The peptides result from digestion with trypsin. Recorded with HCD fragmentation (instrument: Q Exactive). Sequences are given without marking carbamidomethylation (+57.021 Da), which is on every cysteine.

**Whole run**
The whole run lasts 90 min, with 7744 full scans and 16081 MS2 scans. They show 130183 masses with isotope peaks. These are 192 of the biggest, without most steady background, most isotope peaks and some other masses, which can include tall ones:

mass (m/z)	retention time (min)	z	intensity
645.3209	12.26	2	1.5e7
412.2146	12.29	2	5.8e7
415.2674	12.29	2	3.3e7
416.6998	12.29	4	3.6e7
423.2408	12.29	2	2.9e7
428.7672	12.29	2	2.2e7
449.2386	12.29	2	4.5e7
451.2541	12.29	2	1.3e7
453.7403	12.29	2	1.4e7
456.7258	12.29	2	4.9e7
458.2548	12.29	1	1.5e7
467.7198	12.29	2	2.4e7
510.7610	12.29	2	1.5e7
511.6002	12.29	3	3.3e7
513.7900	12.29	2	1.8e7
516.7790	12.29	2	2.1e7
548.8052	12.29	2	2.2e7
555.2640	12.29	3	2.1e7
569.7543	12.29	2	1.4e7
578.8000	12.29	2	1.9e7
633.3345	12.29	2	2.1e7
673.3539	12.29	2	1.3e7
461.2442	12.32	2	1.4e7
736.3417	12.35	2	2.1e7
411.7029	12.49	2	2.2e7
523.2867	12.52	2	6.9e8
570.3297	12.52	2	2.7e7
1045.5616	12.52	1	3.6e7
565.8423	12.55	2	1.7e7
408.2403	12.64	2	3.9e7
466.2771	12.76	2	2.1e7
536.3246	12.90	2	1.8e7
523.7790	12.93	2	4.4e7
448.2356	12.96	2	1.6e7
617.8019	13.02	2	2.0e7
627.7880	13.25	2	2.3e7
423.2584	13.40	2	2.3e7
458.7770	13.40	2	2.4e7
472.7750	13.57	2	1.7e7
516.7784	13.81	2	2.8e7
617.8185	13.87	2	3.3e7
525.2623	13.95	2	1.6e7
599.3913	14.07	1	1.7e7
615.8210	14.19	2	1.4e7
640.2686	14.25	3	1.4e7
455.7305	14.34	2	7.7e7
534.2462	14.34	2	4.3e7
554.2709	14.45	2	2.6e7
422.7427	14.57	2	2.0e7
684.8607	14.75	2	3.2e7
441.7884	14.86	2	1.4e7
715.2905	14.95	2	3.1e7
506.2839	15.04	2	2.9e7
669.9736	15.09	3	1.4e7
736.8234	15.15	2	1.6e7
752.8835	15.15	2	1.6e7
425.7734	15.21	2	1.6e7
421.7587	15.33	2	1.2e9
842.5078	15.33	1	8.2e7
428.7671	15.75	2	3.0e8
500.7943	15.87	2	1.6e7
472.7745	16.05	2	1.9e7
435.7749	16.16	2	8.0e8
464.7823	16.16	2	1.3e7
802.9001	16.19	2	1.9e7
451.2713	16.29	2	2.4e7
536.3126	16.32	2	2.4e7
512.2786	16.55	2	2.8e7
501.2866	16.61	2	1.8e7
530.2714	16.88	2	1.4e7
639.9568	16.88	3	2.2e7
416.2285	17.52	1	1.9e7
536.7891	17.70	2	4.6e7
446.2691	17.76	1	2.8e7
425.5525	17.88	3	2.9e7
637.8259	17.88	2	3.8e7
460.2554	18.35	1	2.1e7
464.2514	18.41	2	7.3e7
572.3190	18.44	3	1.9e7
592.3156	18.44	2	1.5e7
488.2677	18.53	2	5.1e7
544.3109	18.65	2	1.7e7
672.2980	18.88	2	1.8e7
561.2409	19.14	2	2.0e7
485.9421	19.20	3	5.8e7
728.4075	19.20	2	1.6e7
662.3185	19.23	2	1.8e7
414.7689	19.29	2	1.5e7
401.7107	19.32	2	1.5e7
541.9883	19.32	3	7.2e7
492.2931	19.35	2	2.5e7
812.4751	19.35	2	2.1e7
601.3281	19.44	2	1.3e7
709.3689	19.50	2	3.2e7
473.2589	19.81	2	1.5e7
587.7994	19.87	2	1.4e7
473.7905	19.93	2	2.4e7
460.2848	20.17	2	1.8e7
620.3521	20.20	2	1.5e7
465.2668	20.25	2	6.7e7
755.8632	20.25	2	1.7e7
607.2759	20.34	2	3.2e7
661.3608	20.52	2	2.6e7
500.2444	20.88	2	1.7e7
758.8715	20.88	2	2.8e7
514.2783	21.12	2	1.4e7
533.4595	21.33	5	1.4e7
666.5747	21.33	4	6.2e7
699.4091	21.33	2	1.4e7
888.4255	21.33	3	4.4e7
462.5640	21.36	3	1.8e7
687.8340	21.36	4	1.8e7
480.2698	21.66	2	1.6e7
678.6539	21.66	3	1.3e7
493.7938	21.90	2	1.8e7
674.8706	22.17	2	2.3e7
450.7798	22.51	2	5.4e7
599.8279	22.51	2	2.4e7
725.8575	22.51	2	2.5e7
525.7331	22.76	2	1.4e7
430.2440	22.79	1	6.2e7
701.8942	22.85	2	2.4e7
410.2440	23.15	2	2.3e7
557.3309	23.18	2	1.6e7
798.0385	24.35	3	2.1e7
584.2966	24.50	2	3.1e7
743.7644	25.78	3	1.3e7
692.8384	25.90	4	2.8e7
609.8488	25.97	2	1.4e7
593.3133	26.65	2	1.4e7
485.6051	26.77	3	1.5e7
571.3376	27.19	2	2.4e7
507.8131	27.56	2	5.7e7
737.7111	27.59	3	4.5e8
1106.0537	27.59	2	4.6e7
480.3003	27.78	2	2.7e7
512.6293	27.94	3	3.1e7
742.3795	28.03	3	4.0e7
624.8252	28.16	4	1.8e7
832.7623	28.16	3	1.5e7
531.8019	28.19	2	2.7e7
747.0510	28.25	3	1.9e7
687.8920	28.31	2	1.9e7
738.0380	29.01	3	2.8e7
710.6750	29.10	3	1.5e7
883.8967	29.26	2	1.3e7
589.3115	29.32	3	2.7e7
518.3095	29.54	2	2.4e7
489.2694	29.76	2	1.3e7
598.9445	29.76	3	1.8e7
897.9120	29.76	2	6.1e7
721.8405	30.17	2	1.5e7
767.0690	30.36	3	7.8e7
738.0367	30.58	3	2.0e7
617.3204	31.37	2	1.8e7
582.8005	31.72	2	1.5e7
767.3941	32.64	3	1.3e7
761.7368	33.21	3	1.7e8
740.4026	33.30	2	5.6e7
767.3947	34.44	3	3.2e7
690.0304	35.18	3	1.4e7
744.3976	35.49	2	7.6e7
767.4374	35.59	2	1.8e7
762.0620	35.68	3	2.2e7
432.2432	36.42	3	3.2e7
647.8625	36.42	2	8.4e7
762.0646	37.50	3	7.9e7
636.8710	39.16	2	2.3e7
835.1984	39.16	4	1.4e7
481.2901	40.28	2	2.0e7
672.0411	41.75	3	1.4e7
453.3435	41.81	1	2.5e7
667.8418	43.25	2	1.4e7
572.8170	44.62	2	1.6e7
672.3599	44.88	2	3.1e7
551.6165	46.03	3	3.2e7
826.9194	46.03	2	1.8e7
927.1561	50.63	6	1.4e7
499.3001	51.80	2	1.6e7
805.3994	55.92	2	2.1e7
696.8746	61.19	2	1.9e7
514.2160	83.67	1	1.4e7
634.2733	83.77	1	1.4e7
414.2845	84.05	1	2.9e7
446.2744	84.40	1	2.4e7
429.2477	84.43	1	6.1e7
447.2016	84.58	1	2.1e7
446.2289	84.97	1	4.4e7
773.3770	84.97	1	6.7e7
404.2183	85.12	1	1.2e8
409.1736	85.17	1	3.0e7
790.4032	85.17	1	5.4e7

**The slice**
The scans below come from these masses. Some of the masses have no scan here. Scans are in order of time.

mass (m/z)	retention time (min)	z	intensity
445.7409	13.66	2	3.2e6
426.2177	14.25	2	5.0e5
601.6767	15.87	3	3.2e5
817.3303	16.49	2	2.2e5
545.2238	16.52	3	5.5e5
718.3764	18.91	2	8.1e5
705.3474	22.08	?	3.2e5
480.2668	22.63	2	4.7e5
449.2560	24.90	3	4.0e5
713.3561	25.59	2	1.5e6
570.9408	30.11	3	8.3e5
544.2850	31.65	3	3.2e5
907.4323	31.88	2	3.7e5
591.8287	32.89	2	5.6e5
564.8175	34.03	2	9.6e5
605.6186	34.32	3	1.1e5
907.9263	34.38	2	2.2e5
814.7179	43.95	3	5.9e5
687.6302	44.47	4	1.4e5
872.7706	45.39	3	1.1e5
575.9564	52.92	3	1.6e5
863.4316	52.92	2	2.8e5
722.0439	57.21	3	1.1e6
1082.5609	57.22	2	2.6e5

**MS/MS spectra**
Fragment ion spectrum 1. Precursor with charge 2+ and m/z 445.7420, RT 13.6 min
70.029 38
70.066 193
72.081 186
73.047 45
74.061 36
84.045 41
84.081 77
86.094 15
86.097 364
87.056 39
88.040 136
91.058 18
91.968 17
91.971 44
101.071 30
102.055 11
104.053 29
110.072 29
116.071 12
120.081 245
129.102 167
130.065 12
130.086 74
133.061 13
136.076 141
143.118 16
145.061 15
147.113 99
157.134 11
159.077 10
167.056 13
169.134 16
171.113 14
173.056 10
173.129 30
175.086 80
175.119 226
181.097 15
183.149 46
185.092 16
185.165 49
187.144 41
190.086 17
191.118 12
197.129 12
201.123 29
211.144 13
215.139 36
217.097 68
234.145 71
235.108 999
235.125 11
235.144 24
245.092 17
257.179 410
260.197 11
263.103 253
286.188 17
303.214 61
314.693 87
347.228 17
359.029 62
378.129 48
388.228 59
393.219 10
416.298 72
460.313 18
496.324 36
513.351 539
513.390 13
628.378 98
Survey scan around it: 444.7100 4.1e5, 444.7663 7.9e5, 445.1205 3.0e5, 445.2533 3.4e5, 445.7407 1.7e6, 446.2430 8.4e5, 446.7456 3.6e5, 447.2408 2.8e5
Interpreted peaks: imm P (70.066), imm K-NH3 (84.081), imm L/I (86.097), a1 (88.040), imm F (120.081), y1 (175.119), internal-PL-CO (183.149), internal-PL (211.144), a2 (235.108), b2-H2O (245.092), y4²⁺ (257.179), b2 (263.103), y2-NH3 (286.188), y2 (303.214), y5²⁺ (314.693), b3 (378.129), y6²⁺ (388.228), y3 (416.298), y4-NH3 (496.324), y4 (513.351), y5 (628.378)
Leading candidate: DFDPLKR - 0.99

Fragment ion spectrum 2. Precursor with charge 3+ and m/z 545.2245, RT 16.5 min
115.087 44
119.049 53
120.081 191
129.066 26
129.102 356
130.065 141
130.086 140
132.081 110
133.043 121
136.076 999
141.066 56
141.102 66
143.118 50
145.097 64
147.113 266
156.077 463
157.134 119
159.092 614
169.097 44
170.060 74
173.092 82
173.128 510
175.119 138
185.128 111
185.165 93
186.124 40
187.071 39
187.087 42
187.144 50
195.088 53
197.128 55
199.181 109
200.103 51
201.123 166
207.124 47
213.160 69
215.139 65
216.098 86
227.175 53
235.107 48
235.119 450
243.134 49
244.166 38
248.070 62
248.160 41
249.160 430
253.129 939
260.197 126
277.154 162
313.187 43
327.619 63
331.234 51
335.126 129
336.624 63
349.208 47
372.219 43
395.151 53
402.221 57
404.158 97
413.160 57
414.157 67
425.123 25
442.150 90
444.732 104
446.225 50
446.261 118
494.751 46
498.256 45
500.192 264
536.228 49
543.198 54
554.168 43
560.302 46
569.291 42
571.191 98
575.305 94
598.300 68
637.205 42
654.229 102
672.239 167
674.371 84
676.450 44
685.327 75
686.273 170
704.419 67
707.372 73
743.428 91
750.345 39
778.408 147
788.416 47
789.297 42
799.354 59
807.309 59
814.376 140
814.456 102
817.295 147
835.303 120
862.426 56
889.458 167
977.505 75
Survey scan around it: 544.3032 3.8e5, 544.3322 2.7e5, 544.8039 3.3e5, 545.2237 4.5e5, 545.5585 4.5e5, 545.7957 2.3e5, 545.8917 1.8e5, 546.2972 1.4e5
Interpreted peaks: a1 (133.043), imm Y (136.076), y1 (156.077), imm W (159.092), y2-H2O (235.119), b2 (248.070), y2 (253.129), b6-H2O²⁺ (327.619), b6²⁺ (336.624), y3-H2O (395.151), y3 (413.160), a4 (414.157), b4 (442.150), y4 (500.192), a5 (543.198), b5 (571.191), b6-H2O (654.229), b6 (672.239), y5 (686.273), y6 (799.354), a7 (807.309), b7-H2O (817.295), b7 (835.303)
Leading candidate: CSGHETYLWSCPH - 0.99

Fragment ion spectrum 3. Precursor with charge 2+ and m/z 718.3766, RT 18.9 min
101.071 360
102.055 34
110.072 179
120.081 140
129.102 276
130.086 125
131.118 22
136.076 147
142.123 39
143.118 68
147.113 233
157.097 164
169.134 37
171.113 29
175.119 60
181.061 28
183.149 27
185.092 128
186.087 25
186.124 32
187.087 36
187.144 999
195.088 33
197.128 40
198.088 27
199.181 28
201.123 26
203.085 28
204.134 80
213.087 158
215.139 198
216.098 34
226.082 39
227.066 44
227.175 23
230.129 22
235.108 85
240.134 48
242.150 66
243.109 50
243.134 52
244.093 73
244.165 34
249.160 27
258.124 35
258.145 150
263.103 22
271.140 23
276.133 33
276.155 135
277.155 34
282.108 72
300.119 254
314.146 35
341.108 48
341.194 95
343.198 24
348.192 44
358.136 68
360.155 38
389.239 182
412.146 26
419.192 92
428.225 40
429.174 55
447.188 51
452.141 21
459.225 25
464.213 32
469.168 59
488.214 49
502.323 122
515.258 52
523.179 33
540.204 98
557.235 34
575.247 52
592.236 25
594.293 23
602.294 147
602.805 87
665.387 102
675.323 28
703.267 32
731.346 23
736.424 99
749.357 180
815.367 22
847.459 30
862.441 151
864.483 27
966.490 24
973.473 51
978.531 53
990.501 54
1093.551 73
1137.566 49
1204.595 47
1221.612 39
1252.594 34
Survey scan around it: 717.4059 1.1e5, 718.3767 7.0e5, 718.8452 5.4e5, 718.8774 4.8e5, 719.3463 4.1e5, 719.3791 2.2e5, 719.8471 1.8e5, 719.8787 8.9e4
Interpreted peaks: no assignments
Leading candidate: none found
A peptide near this m/z would explain some peaks: SPDFQLFSSSHGK (2+, m/z 718.85): y1 (147.113), b2 (185.092), y2 (204.134), b3 (300.119), y3 (341.194), y4 (428.225), b4 (447.188), y5 (515.258), b5 (575.247), y6 (602.294), y7 (749.357), y8 (862.441), y9 (990.501), y10 (1137.566), y11 (1252.594)

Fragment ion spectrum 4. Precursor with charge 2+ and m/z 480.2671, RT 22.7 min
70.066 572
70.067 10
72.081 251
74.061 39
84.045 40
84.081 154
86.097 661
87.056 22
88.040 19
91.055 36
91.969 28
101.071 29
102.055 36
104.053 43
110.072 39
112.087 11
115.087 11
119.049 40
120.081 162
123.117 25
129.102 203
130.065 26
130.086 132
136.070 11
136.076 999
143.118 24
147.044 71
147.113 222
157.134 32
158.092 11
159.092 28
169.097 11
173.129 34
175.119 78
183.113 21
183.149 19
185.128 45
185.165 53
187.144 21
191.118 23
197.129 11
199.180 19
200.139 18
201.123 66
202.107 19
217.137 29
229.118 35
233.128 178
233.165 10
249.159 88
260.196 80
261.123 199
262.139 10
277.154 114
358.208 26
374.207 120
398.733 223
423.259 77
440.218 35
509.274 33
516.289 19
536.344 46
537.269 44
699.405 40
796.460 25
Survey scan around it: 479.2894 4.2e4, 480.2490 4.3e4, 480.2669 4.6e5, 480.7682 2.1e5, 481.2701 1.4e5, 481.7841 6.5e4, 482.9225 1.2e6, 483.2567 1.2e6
Interpreted peaks: imm P (70.066), imm K-NH3 (84.081), imm L/I (86.097), y1-H2O (129.102), y1-NH3 (130.086), imm Y (136.076), y1 (147.113), a2 (233.128), internal-YI-CO (249.159), y2 (260.196), b2 (261.123), internal-YI (277.154), internal-PYI (374.207), y6²⁺ (398.733), y3 (423.259), internal-YIY (440.218), a4 (509.274), y4 (536.344), b4 (537.269), y5 (699.405), y6 (796.460)
Leading candidate: YPYIYIK - 0.99

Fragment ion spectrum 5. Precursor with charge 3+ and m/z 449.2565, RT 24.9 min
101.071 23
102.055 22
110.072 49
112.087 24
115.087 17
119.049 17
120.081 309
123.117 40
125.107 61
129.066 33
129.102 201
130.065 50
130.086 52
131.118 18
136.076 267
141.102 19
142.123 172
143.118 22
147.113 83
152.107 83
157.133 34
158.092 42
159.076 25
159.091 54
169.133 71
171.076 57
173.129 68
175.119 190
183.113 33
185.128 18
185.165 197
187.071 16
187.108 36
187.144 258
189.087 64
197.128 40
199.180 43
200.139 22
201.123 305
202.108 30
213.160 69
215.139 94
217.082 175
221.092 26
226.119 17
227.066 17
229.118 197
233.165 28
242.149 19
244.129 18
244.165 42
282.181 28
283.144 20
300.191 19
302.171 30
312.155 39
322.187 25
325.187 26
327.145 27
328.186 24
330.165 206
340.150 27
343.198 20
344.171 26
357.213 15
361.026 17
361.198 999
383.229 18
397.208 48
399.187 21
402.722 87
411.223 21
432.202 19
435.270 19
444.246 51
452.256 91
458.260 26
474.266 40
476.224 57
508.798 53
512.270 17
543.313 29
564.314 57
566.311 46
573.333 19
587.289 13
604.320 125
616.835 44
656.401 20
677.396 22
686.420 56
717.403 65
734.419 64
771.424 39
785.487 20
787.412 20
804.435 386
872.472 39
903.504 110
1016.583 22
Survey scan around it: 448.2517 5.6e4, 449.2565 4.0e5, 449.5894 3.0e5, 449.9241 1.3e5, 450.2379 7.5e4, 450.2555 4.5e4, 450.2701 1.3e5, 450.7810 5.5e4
Interpreted peaks: imm R-NH3 (112.087), y1-NH3 (158.092), imm W (159.091), internal-SI-CO (173.129), y1 (175.119), internal-SI-H2O (183.113), internal-LV-CO (185.165), internal-VS (187.108), a2 (187.144), internal-TD-CO (189.087), b2-H2O (197.128), internal-SI (201.123), internal-LV (213.160), b2 (215.139), internal-TD (217.082), internal-DL (229.118), internal-KD (244.129), internal-LVS-H2O (282.181), internal-LVS (300.191), a3 (302.171), b3-H2O (312.155), internal-DLV (328.186), b3 (330.165), y2-NH3 (344.171), internal-IKD (357.213), y2 (361.198), y6²⁺ (402.722), internal-SIKD (444.246), y7²⁺ (452.256), y3 (476.224), y8²⁺ (508.798), y9²⁺ (566.311), y4-NH3 (587.289), y4 (604.320), y10²⁺ (616.835), y5 (717.403), y6-NH3 (787.412), y6 (804.435), y7 (903.504), y8 (1016.583)
Leading candidate: LTDLVSIKDWR - 0.99

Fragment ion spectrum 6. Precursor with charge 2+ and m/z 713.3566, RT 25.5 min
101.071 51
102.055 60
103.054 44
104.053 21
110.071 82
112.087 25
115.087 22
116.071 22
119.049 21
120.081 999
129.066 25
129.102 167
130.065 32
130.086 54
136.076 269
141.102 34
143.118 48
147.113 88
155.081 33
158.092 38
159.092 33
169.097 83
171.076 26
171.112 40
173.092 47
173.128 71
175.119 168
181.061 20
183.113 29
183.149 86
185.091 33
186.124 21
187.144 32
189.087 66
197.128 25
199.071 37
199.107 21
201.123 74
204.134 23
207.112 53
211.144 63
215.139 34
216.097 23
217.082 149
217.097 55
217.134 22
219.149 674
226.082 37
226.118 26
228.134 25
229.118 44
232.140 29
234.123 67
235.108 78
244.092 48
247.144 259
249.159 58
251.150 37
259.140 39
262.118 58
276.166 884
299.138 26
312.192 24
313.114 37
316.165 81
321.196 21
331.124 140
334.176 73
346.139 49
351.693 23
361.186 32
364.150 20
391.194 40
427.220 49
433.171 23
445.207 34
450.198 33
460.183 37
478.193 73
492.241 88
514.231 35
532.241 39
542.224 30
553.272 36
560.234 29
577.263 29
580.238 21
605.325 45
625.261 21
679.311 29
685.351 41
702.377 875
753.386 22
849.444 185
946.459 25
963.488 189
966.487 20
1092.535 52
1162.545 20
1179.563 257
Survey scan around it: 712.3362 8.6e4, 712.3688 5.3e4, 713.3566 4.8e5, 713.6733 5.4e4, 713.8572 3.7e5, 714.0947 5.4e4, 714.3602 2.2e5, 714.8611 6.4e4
Interpreted peaks: imm E (102.055), imm R-NH3 (112.087), imm F (120.081), y1-NH3 (158.092), y1 (175.119), internal-PI-CO (183.149), internal-IT-CO (187.144), internal-SE-CO (189.087), internal-IT-H2O (197.128), internal-SE-H2O (199.071), internal-FS-CO (207.112), internal-PI (211.144), internal-IT (215.139), internal-EN-CO (216.097), internal-SE (217.082), internal-FS-H2O (217.097), a2 (219.149), internal-EN-H2O (226.082), internal-NF-CO (234.123), internal-FS (235.108), internal-EN (244.092), b2 (247.144), y2-NH3 (259.140), internal-NF (262.118), y2 (276.166), internal-PIT (312.192), internal-SEN-H2O (313.114), b3-H2O (316.165), internal-SEN (331.124), b3 (334.176), internal-FSE-H2O (346.139), y6²⁺ (351.693), internal-FSE (364.150), y3 (391.194), internal-PITD (427.220), b4-H2O (445.207), internal-FSEN (478.193), y4 (492.241), b5-NH3 (560.234), b5 (577.263), y5 (605.325), y6-NH3 (685.351), y6 (702.377), y7 (849.444), y8-NH3 (946.459), y8 (963.488), y9 (1092.535), y10-NH3 (1162.545), y10 (1179.563)
Leading candidate: VFSENFPITDTR - 0.99

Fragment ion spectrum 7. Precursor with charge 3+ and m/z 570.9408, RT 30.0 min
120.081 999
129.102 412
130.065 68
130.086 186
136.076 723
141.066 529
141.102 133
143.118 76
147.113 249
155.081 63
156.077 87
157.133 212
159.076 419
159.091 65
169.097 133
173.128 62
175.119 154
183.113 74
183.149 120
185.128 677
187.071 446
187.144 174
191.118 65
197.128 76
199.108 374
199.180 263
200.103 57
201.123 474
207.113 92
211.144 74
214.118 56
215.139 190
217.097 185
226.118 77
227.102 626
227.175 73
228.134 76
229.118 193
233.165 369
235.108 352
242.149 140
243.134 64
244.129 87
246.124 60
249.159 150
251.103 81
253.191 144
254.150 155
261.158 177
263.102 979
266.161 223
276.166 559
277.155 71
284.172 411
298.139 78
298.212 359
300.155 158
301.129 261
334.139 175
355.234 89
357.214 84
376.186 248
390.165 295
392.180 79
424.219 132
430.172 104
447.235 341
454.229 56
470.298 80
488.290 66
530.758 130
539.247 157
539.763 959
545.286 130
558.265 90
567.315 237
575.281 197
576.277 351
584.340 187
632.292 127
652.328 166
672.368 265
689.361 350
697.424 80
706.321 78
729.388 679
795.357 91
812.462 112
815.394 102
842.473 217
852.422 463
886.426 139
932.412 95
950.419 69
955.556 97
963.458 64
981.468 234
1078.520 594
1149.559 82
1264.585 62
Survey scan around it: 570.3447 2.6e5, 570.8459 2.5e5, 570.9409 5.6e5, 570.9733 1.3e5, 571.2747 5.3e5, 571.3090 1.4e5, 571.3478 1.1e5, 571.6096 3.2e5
Interpreted peaks: imm F (120.081), y1-H2O (129.102), y1-NH3 (130.086), imm Y (136.076), y1 (147.113), a2 (159.076), b2 (187.071), y2-H2O (266.161), y2 (284.172), internal-APE (298.139), b3 (300.155), internal-FDA (334.139), internal-DIF (376.186), internal-PEY (390.165), internal-EYH (430.172), y3 (447.235), y8-H2O²⁺ (530.758), y8²⁺ (539.763), y4-H2O (558.265), y9²⁺ (575.281), y4 (576.277), internal-PEYIE (632.292), y5 (689.361), internal-PEYIEY (795.357), y6 (852.422), y7-H2O (963.458), y7 (981.468), y8 (1078.520), y9 (1149.559)
Leading candidate: ADIFDAPEYIEYHK - 0.99

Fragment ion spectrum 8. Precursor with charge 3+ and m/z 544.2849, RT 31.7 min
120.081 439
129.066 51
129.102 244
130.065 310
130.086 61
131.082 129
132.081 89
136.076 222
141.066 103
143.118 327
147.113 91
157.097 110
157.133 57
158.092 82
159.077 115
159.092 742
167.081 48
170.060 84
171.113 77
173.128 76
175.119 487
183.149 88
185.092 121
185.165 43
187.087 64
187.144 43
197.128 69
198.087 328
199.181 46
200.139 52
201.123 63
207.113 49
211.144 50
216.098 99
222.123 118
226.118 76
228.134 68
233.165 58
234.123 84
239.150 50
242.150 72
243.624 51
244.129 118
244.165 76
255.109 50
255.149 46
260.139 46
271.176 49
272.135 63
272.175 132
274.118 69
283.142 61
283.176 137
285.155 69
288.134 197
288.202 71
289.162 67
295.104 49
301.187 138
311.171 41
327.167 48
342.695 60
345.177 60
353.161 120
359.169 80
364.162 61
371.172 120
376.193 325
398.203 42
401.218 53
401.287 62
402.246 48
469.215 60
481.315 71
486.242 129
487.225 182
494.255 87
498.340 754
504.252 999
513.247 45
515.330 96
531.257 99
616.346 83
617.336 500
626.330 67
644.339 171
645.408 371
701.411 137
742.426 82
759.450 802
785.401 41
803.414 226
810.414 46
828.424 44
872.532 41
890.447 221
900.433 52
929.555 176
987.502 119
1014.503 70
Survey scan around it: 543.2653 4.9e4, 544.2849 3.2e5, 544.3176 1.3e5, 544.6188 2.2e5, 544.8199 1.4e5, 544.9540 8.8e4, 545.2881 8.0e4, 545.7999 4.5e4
Interpreted peaks: y1-NH3 (158.092), imm W (159.092), y1 (175.119), b2-H2O (226.118), y4-H2O²⁺ (243.624), b2 (244.129), y2-NH3 (272.135), y2 (289.162), b3-H2O (327.167), b3 (345.177), internal-PSW-H2O (353.161), y3-NH3 (359.169), internal-PSW (371.172), y3 (376.193), internal-TWI (401.218), y4-H2O (486.242), y4-NH3 (487.225), y8²⁺ (494.255), y4 (504.252), b4-H2O (513.247), b4 (531.257), a5 (616.346), y5 (617.336), b5-H2O (626.330), b5 (644.339), y6-H2O (785.401), y6 (803.414), b7-H2O (810.414), b7 (828.424), y7 (890.447), y8 (987.502), b8 (1014.503)
Leading candidate: DKTWIPSWIQSNR - 0.99
Further peaks fit a co-eluting peptide: GTGINFPILR (2+, m/z 544.32): b2 (159.077), b3 (216.098), y2 (288.202), y3 (401.287), y4 (498.340), y5 (645.408), y6 (759.450), y7 (872.532), y8 (929.555)

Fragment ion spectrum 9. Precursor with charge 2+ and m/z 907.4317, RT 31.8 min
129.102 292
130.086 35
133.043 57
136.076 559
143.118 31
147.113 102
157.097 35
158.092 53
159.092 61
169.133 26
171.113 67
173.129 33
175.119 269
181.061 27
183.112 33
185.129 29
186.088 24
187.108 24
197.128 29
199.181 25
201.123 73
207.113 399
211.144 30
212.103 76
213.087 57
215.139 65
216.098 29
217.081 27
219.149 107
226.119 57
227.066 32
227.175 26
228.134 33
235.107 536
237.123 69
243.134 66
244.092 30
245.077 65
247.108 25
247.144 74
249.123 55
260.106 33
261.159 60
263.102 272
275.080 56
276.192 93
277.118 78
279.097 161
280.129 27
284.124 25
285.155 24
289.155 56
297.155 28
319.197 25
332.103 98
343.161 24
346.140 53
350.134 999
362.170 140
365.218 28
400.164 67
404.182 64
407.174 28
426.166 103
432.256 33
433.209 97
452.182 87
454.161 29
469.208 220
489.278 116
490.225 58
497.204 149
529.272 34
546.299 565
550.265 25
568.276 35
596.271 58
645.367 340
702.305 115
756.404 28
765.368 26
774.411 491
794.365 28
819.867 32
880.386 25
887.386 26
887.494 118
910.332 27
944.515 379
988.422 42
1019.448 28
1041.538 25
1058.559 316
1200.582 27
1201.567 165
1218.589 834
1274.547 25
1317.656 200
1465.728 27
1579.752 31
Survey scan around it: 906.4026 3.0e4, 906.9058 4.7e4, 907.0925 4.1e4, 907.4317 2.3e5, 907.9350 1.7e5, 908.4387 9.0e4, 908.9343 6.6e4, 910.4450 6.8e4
Interpreted peaks: internal-VG-CO (129.102), imm C(cam) (133.043), imm Y (136.076), internal-GI-CO (143.118), internal-VG (157.097), y1-NH3 (158.092), internal-GI (171.113), internal-SL-CO (173.129), y1 (175.119), internal-SL-H2O (183.112), internal-SL (201.123), a2 (207.113), internal-IE-CO (215.139), internal-FV-CO (219.149), b2 (235.107), internal-IE (243.134), internal-FV (247.144), internal-VC (260.106), internal-DF (263.102), internal-CN (275.080), internal-YD (279.097), internal-NGI (285.155), internal-CNG (332.103), internal-EVGG (343.161), b3 (350.134), internal-DFV (362.170), internal-FVC (407.174), internal-YDF (426.166), y4 (432.256), a4 (469.208), y5 (489.278), b4 (497.204), y6-NH3 (529.272), y6 (546.299), a5 (568.276), b5 (596.271), y7 (645.367), y8-H2O (756.404), y8 (774.411), y9 (887.494), b8-NH3 (910.332), y10 (944.515), y11-NH3 (1041.538), y11 (1058.559), y12-H2O (1200.582), y12-NH3 (1201.567), y12 (1218.589), y13 (1317.656), y15 (1579.752)
Leading candidate: AYDFVCNGIEVGGGSLR - 0.99

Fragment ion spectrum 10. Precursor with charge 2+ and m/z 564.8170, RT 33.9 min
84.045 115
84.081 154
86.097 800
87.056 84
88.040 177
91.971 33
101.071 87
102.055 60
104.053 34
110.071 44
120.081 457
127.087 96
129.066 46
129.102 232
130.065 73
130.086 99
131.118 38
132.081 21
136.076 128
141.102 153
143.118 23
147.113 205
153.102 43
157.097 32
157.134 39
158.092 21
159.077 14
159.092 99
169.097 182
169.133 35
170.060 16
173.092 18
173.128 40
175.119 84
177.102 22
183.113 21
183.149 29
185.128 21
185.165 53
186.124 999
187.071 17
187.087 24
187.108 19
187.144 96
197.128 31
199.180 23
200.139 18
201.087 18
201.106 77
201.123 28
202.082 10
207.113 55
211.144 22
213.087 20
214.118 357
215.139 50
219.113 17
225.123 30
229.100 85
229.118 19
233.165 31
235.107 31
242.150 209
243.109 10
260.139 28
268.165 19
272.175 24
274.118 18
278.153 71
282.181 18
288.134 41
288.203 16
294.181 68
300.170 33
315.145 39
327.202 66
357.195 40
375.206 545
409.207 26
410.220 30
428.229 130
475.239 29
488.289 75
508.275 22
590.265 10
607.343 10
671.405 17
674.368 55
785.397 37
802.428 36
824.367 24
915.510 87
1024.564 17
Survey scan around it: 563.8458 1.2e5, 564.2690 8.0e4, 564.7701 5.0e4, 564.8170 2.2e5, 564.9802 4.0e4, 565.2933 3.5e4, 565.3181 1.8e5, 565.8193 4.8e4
Interpreted peaks: imm Q-NH3 (84.045), imm K-NH3 (84.081), imm L/I (86.097), a1 (87.056), imm Q (101.071), imm M (104.053), y1-H2O (129.102), y1-NH3 (130.086), y1 (147.113), imm W (159.092), internal-LP-CO (183.149), a2 (186.124), internal-PM-CO (201.106), internal-LP (211.144), b2 (214.118), internal-PM (229.100), internal-IQ (242.150), internal-WL-CO (272.175), y2 (278.153), internal-WL (300.170), internal-QW (315.145), b3 (327.202), y3-H2O (357.195), y3 (375.206), internal-IQW (428.229), y4 (488.289), y5 (674.368), y6-NH3 (785.397), y6 (802.428), y7 (915.510)
Leading candidate: NVIQWLPMK - 0.99

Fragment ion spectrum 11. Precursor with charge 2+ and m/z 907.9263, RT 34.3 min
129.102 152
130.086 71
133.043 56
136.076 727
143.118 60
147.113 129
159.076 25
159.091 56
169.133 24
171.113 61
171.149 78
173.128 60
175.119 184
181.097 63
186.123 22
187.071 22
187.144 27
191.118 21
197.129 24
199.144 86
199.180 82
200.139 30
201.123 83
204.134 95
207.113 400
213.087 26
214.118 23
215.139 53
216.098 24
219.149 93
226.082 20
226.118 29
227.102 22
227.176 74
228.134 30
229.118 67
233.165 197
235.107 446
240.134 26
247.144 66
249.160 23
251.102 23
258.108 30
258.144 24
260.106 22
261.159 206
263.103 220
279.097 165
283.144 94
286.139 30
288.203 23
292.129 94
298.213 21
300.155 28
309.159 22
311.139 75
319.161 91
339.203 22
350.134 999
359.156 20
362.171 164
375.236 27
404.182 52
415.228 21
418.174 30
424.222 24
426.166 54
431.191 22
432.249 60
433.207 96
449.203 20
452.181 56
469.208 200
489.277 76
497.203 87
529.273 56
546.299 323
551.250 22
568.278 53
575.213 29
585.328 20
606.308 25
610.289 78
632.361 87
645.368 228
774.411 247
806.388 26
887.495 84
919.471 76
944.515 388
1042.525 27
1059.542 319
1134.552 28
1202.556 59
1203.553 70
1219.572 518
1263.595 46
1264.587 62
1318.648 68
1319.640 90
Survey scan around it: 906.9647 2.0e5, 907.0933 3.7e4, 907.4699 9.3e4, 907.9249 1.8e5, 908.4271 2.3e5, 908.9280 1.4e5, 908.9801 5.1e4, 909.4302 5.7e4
Relative to scan 9, the neutral mass is about 0.99 Da heavier. The peaks in common include scan 9's b4, y1, y5, y6, y7, y8, y9 and y10. Shifted by that mass: scan 9's y11 to 1059.542, y12 to 1219.572, y13 to 1318.648.
Interpreted peaks: imm C(cam) (133.043), imm Y (136.076), internal-GI-CO (143.118), internal-GI (171.113), internal-SL-CO (173.128), y1 (175.119), internal-SL (201.123), a2 (207.113), internal-VGG (214.118), internal-FV-CO (219.149), internal-EV (229.118), b2 (235.107), internal-GSL-H2O (240.134), internal-FV (247.144), internal-YD-CO (251.102), internal-GSL (258.144), internal-VC (260.106), internal-DF (263.103), internal-YD (279.097), internal-N[+0.9840]GI (286.139), y2 (288.203), internal-GIE (300.155), b3 (350.134), internal-DFV (362.171), y3 (375.236), y4-NH3 (415.228), internal-YDF (426.166), a4 (469.208), y5 (489.277), b4 (497.203), y6-NH3 (529.273), y6 (546.299), y12²⁺ (610.289), y7 (645.368), y8 (774.411), y9 (887.495), y10 (944.515), y11-NH3 (1042.525), y11 (1059.542), y12-NH3 (1202.556), y12-NH3 isotope (1203.553), y12 (1219.572), y13 (1318.648), y13 isotope (1319.640)
Leading candidate: AYDFVCN[+0.9840]GIEVGGGSLR - 0.99

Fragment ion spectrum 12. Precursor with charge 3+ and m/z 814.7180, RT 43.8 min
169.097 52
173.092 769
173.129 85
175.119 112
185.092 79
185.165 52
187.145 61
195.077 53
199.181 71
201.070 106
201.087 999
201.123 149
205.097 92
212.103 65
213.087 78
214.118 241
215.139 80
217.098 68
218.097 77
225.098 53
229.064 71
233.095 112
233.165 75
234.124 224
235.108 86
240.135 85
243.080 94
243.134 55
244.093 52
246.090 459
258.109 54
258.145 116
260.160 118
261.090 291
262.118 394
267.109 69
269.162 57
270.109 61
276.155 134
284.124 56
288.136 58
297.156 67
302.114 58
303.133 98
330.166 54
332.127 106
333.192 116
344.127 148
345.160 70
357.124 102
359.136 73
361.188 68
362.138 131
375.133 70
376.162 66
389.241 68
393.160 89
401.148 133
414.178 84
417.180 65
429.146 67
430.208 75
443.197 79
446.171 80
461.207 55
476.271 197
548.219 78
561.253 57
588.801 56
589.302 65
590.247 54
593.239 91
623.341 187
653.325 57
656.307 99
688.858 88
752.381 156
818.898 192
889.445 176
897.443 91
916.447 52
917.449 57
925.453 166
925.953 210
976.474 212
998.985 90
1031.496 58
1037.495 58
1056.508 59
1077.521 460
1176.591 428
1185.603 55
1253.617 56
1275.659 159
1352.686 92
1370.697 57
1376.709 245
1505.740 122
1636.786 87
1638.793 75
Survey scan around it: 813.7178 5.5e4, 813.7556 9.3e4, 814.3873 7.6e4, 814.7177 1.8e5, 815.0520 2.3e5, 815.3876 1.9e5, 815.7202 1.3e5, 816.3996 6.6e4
Interpreted peaks: a2 (173.092), internal-TV-CO (173.129), b2 (201.087), internal-TV (201.123), internal-FG (205.097), internal-GGV (214.118), internal-LE-CO (215.139), internal-FS-H2O (217.098), internal-MN-CO (218.097), internal-SH (225.098), internal-EM-CO (233.095), internal-NF-CO (234.124), internal-FS (235.108), internal-EM-H2O (243.080), internal-LE (243.134), internal-MN (246.090), y2-H2O (258.145), internal-EM (261.090), internal-NF (262.118), internal-HE (267.109), y2 (276.155), internal-GVM (288.136), internal-ETV (330.166), b3 (332.127), internal-MET-H2O (344.127), internal-GGVM (345.160), internal-EMN-H2O (357.124), internal-FGGV (361.188), internal-MET (362.138), internal-EMN (375.133), internal-NFGG (376.162), y3 (389.241), internal-MNF (393.160), internal-HEF (414.178), internal-GVME (417.180), b4-NH3 (429.146), b4 (446.171), internal-VMET (461.207), y4 (476.271), y10²⁺ (588.801), y10²⁺ isotope (589.302), b5 (593.239), y5 (623.341), y12²⁺ (688.858), y6 (752.381), y14²⁺ (818.898), y7 (889.445), y17-H2O²⁺ (916.447), y17²⁺ (925.453), y17²⁺ isotope (925.953), y8 (976.474), y18²⁺ (998.985), y9 (1077.521), y10 (1176.591), y11 (1275.659), y12 (1376.709), y13 (1505.740), y14 (1636.786)
Leading candidate: AEMNFGGVMETVVTSHEFSLEK - 0.99

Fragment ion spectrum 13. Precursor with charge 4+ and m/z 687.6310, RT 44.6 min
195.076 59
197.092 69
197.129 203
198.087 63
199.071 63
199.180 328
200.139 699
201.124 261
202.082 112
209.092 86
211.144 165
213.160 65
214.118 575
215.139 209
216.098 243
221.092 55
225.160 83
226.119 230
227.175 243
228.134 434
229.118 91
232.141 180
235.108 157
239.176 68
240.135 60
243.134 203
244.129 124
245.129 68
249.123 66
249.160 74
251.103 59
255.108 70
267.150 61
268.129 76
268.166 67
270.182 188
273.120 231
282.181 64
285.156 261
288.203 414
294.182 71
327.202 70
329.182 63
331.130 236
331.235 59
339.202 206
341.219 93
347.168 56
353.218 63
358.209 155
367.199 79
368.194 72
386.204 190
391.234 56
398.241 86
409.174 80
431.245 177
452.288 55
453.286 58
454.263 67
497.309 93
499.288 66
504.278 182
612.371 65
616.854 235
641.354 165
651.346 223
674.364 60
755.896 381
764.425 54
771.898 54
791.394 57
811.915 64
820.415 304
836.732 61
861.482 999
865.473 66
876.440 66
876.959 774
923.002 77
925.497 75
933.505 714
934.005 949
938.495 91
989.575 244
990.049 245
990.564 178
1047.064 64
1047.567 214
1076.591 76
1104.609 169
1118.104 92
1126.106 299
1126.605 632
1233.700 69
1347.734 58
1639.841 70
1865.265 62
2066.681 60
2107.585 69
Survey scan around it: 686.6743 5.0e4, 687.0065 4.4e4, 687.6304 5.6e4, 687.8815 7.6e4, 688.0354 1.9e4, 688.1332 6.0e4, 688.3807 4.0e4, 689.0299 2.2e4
Interpreted peaks: y4-NH3²⁺ (244.129), internal-GTN-H2O (255.108), b3 (270.182), internal-GTN (273.120), internal-NLG (285.156), y2 (288.203), internal-IVN (327.202), internal-TNI (329.182), internal-NII (341.219), b4-NH3 (367.199), internal-NLGT (386.204), y7²⁺ (431.245), internal-DKPL (454.263), b5 (497.309), y4 (504.278), y10²⁺ (616.854), y5 (651.346), y11²⁺ (674.364), y12²⁺ (755.896), y6 (764.425), y13-NH3²⁺ (811.915), y13²⁺ (820.415), y7 (861.482), b9-NH3 (865.473), y14²⁺ (876.959), y15²⁺ (933.505), y15²⁺ isotope (934.005), y8 (989.575), y16²⁺ (990.049), y17²⁺ (1047.064), y9 (1104.609), y19²⁺ (1126.106), y19²⁺ isotope (1126.605), y11 (1347.734), y13 (1639.841)
Leading candidate: GIVNLGTNIILEYDKDKPLFSEIR - 0.99

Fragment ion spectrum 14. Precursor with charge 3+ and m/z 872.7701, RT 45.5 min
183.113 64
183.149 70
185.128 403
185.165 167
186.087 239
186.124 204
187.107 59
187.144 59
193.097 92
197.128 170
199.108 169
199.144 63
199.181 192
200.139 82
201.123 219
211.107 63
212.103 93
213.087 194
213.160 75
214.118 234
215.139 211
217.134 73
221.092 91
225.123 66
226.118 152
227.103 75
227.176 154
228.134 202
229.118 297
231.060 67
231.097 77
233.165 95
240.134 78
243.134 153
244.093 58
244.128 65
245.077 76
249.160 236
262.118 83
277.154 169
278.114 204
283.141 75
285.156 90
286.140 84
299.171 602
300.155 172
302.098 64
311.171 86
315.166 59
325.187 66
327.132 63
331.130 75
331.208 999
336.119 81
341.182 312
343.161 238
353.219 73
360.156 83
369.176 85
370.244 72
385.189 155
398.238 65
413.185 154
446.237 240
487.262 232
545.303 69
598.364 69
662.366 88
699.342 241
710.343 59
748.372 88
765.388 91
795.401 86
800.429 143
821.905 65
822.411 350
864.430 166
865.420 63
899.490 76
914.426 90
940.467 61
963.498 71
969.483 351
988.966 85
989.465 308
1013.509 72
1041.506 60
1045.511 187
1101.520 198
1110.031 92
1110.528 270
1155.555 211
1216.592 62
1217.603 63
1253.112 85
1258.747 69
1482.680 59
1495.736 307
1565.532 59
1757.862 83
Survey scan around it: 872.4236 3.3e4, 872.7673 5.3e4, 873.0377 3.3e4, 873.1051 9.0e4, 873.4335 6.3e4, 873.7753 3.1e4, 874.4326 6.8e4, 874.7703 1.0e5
Interpreted peaks: b2 (185.128), internal-FGG (262.118), internal-GGY (278.114), internal-ANV (285.156), b3 (299.171), internal-ELG (300.155), y3 (331.208), internal-PDK (341.182), internal-NVE (343.161), internal-FPD (360.156), a4 (370.244), b4 (398.238), y4 (446.237), y5 (545.303), y13²⁺ (748.372), y7 (765.388), y14²⁺ (821.905), y8 (822.411), y9 (969.483), y17²⁺ (988.966), y18²⁺ (1045.511), y19-NH3²⁺ (1101.520), y19²⁺ (1110.031), y10 (1155.555), y21²⁺ (1216.592), y13 (1495.736)
Leading candidate: IANVELGYNFPDKWFGGYVN[+0.9840]GVR - 0.99

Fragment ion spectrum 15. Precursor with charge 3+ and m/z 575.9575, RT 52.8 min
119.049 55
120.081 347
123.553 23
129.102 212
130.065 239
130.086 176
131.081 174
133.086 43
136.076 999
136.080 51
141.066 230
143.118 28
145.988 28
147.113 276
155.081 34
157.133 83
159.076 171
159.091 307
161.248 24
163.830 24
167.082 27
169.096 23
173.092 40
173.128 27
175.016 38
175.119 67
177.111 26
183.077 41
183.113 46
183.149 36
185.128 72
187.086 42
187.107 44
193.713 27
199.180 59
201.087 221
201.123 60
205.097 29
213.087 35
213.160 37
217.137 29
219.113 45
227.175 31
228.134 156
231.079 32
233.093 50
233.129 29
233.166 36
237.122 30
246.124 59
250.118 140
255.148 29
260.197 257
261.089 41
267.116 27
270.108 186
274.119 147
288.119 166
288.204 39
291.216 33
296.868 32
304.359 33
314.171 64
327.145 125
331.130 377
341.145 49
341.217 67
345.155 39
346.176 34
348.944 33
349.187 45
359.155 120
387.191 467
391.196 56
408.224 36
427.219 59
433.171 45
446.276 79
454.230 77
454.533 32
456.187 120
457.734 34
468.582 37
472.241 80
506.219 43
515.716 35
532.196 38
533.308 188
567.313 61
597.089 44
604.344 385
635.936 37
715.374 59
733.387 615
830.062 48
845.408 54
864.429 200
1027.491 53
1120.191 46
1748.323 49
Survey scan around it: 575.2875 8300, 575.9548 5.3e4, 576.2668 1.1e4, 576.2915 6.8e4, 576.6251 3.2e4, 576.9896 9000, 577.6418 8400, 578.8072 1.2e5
Interpreted peaks: y1-H2O (129.102), y1-NH3 (130.086), a2 (131.081), imm Y (136.076), b2-H2O (141.066), y1 (147.113), internal-AL-CO (157.133), b2 (159.076), imm W (159.091), internal-EA-CO (173.092), internal-EA-H2O (183.077), internal-AL (185.128), internal-LL-CO (199.180), internal-EA (201.087), internal-LL (227.175), internal-LN (228.134), internal-ME-CO (233.093), internal-SW-CO (246.124), y2 (260.197), internal-ME (261.089), b3-H2O (270.108), internal-SW (274.119), b3 (288.119), internal-EAL (314.171), internal-ASW-H2O (327.145), b4-H2O (341.145), internal-LLN (341.217), internal-ASW (345.155), b4 (359.155), internal-LNY (391.196), y3 (446.276), b5-H2O (454.230), b5 (472.241), y4 (533.308), b6-H2O (567.313), y5 (604.344), y6-H2O (715.374), y6 (733.387), b8-NH3 (845.408), y7 (864.429), y8 (1027.491)
Leading candidate: GTEALLNYMEASWLK - 0.99

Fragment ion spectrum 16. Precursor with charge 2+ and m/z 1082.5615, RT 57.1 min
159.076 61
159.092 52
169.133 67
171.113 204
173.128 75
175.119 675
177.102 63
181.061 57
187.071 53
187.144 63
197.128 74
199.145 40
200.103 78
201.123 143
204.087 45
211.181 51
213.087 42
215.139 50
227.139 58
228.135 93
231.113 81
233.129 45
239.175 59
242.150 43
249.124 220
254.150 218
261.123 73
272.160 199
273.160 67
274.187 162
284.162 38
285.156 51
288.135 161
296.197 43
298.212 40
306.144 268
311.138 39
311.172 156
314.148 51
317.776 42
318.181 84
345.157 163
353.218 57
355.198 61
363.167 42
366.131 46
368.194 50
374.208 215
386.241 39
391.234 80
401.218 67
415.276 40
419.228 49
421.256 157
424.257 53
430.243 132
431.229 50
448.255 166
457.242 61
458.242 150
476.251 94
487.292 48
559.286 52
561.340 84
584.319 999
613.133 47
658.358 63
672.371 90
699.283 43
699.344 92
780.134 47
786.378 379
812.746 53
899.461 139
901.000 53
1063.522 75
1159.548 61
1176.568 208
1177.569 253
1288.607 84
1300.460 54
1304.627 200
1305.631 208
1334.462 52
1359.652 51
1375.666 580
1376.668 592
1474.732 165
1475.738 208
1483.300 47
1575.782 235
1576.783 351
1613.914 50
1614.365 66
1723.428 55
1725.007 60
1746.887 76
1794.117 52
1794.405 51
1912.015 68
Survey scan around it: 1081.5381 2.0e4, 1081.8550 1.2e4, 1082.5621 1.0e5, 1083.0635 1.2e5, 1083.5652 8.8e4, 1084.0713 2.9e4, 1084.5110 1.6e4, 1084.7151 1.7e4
Interpreted peaks: b2 (171.113), y1 (175.119), internal-TGL-H2O (254.150), internal-TGL (272.160), y2 (274.187), internal-GFT-H2O (288.135), internal-GFT (306.144), internal-AQN (314.148), b3 (318.181), internal-GFTG (363.167), internal-SDY (366.131), a4 (391.234), b4-H2O (401.218), b4 (419.228), y3 (421.256), a5 (448.255), b5-H2O (458.242), b5 (476.251), y4 (584.319), b7-H2O (672.371), y5 (699.344), y6 (786.378), y7 (899.461), y9-NH3 (1159.548), y9 (1176.568), y9 isotope (1177.569), y10 (1304.627), y10 isotope (1305.631), y11 (1375.666), y11 isotope (1376.668), y12 (1474.732), y12 isotope (1475.738), y13 (1575.782), y13 isotope (1576.783)
Leading candidate: LGFTGLTVAQNYLSDYFVR - 0.99

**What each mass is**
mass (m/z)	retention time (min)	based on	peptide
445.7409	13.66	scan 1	DFDPLKR
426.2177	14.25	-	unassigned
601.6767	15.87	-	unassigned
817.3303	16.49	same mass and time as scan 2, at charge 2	CSGHETYLWSCPH
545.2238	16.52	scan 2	CSGHETYLWSCPH
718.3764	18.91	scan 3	unassigned
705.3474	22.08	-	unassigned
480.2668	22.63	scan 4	YPYIYIK
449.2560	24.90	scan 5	LTDLVSIKDWR
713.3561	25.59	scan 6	VFSENFPITDTR
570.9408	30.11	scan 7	ADIFDAPEYIEYHK
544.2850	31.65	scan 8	DKTWIPSWIQSNR
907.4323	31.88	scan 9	AYDFVCNGIEVGGGSLR
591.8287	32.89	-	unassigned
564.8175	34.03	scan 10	NVIQWLPMK
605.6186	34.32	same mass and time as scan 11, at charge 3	AYDFVCN[+0.9840]GIEVGGGSLR
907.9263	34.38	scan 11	AYDFVCN[+0.9840]GIEVGGGSLR
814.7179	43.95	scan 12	AEMNFGGVMETVVTSHEFSLEK
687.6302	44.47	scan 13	GIVNLGTNIILEYDKDKPLFSEIR
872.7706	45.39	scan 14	IANVELGYNFPDKWFGGYVN[+0.9840]GVR
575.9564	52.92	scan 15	GTEALLNYMEASWLK
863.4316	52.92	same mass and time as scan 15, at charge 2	GTEALLNYMEASWLK
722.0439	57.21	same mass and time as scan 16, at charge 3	LGFTGLTVAQNYLSDYFVR
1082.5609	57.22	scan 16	LGFTGLTVAQNYLSDYFVR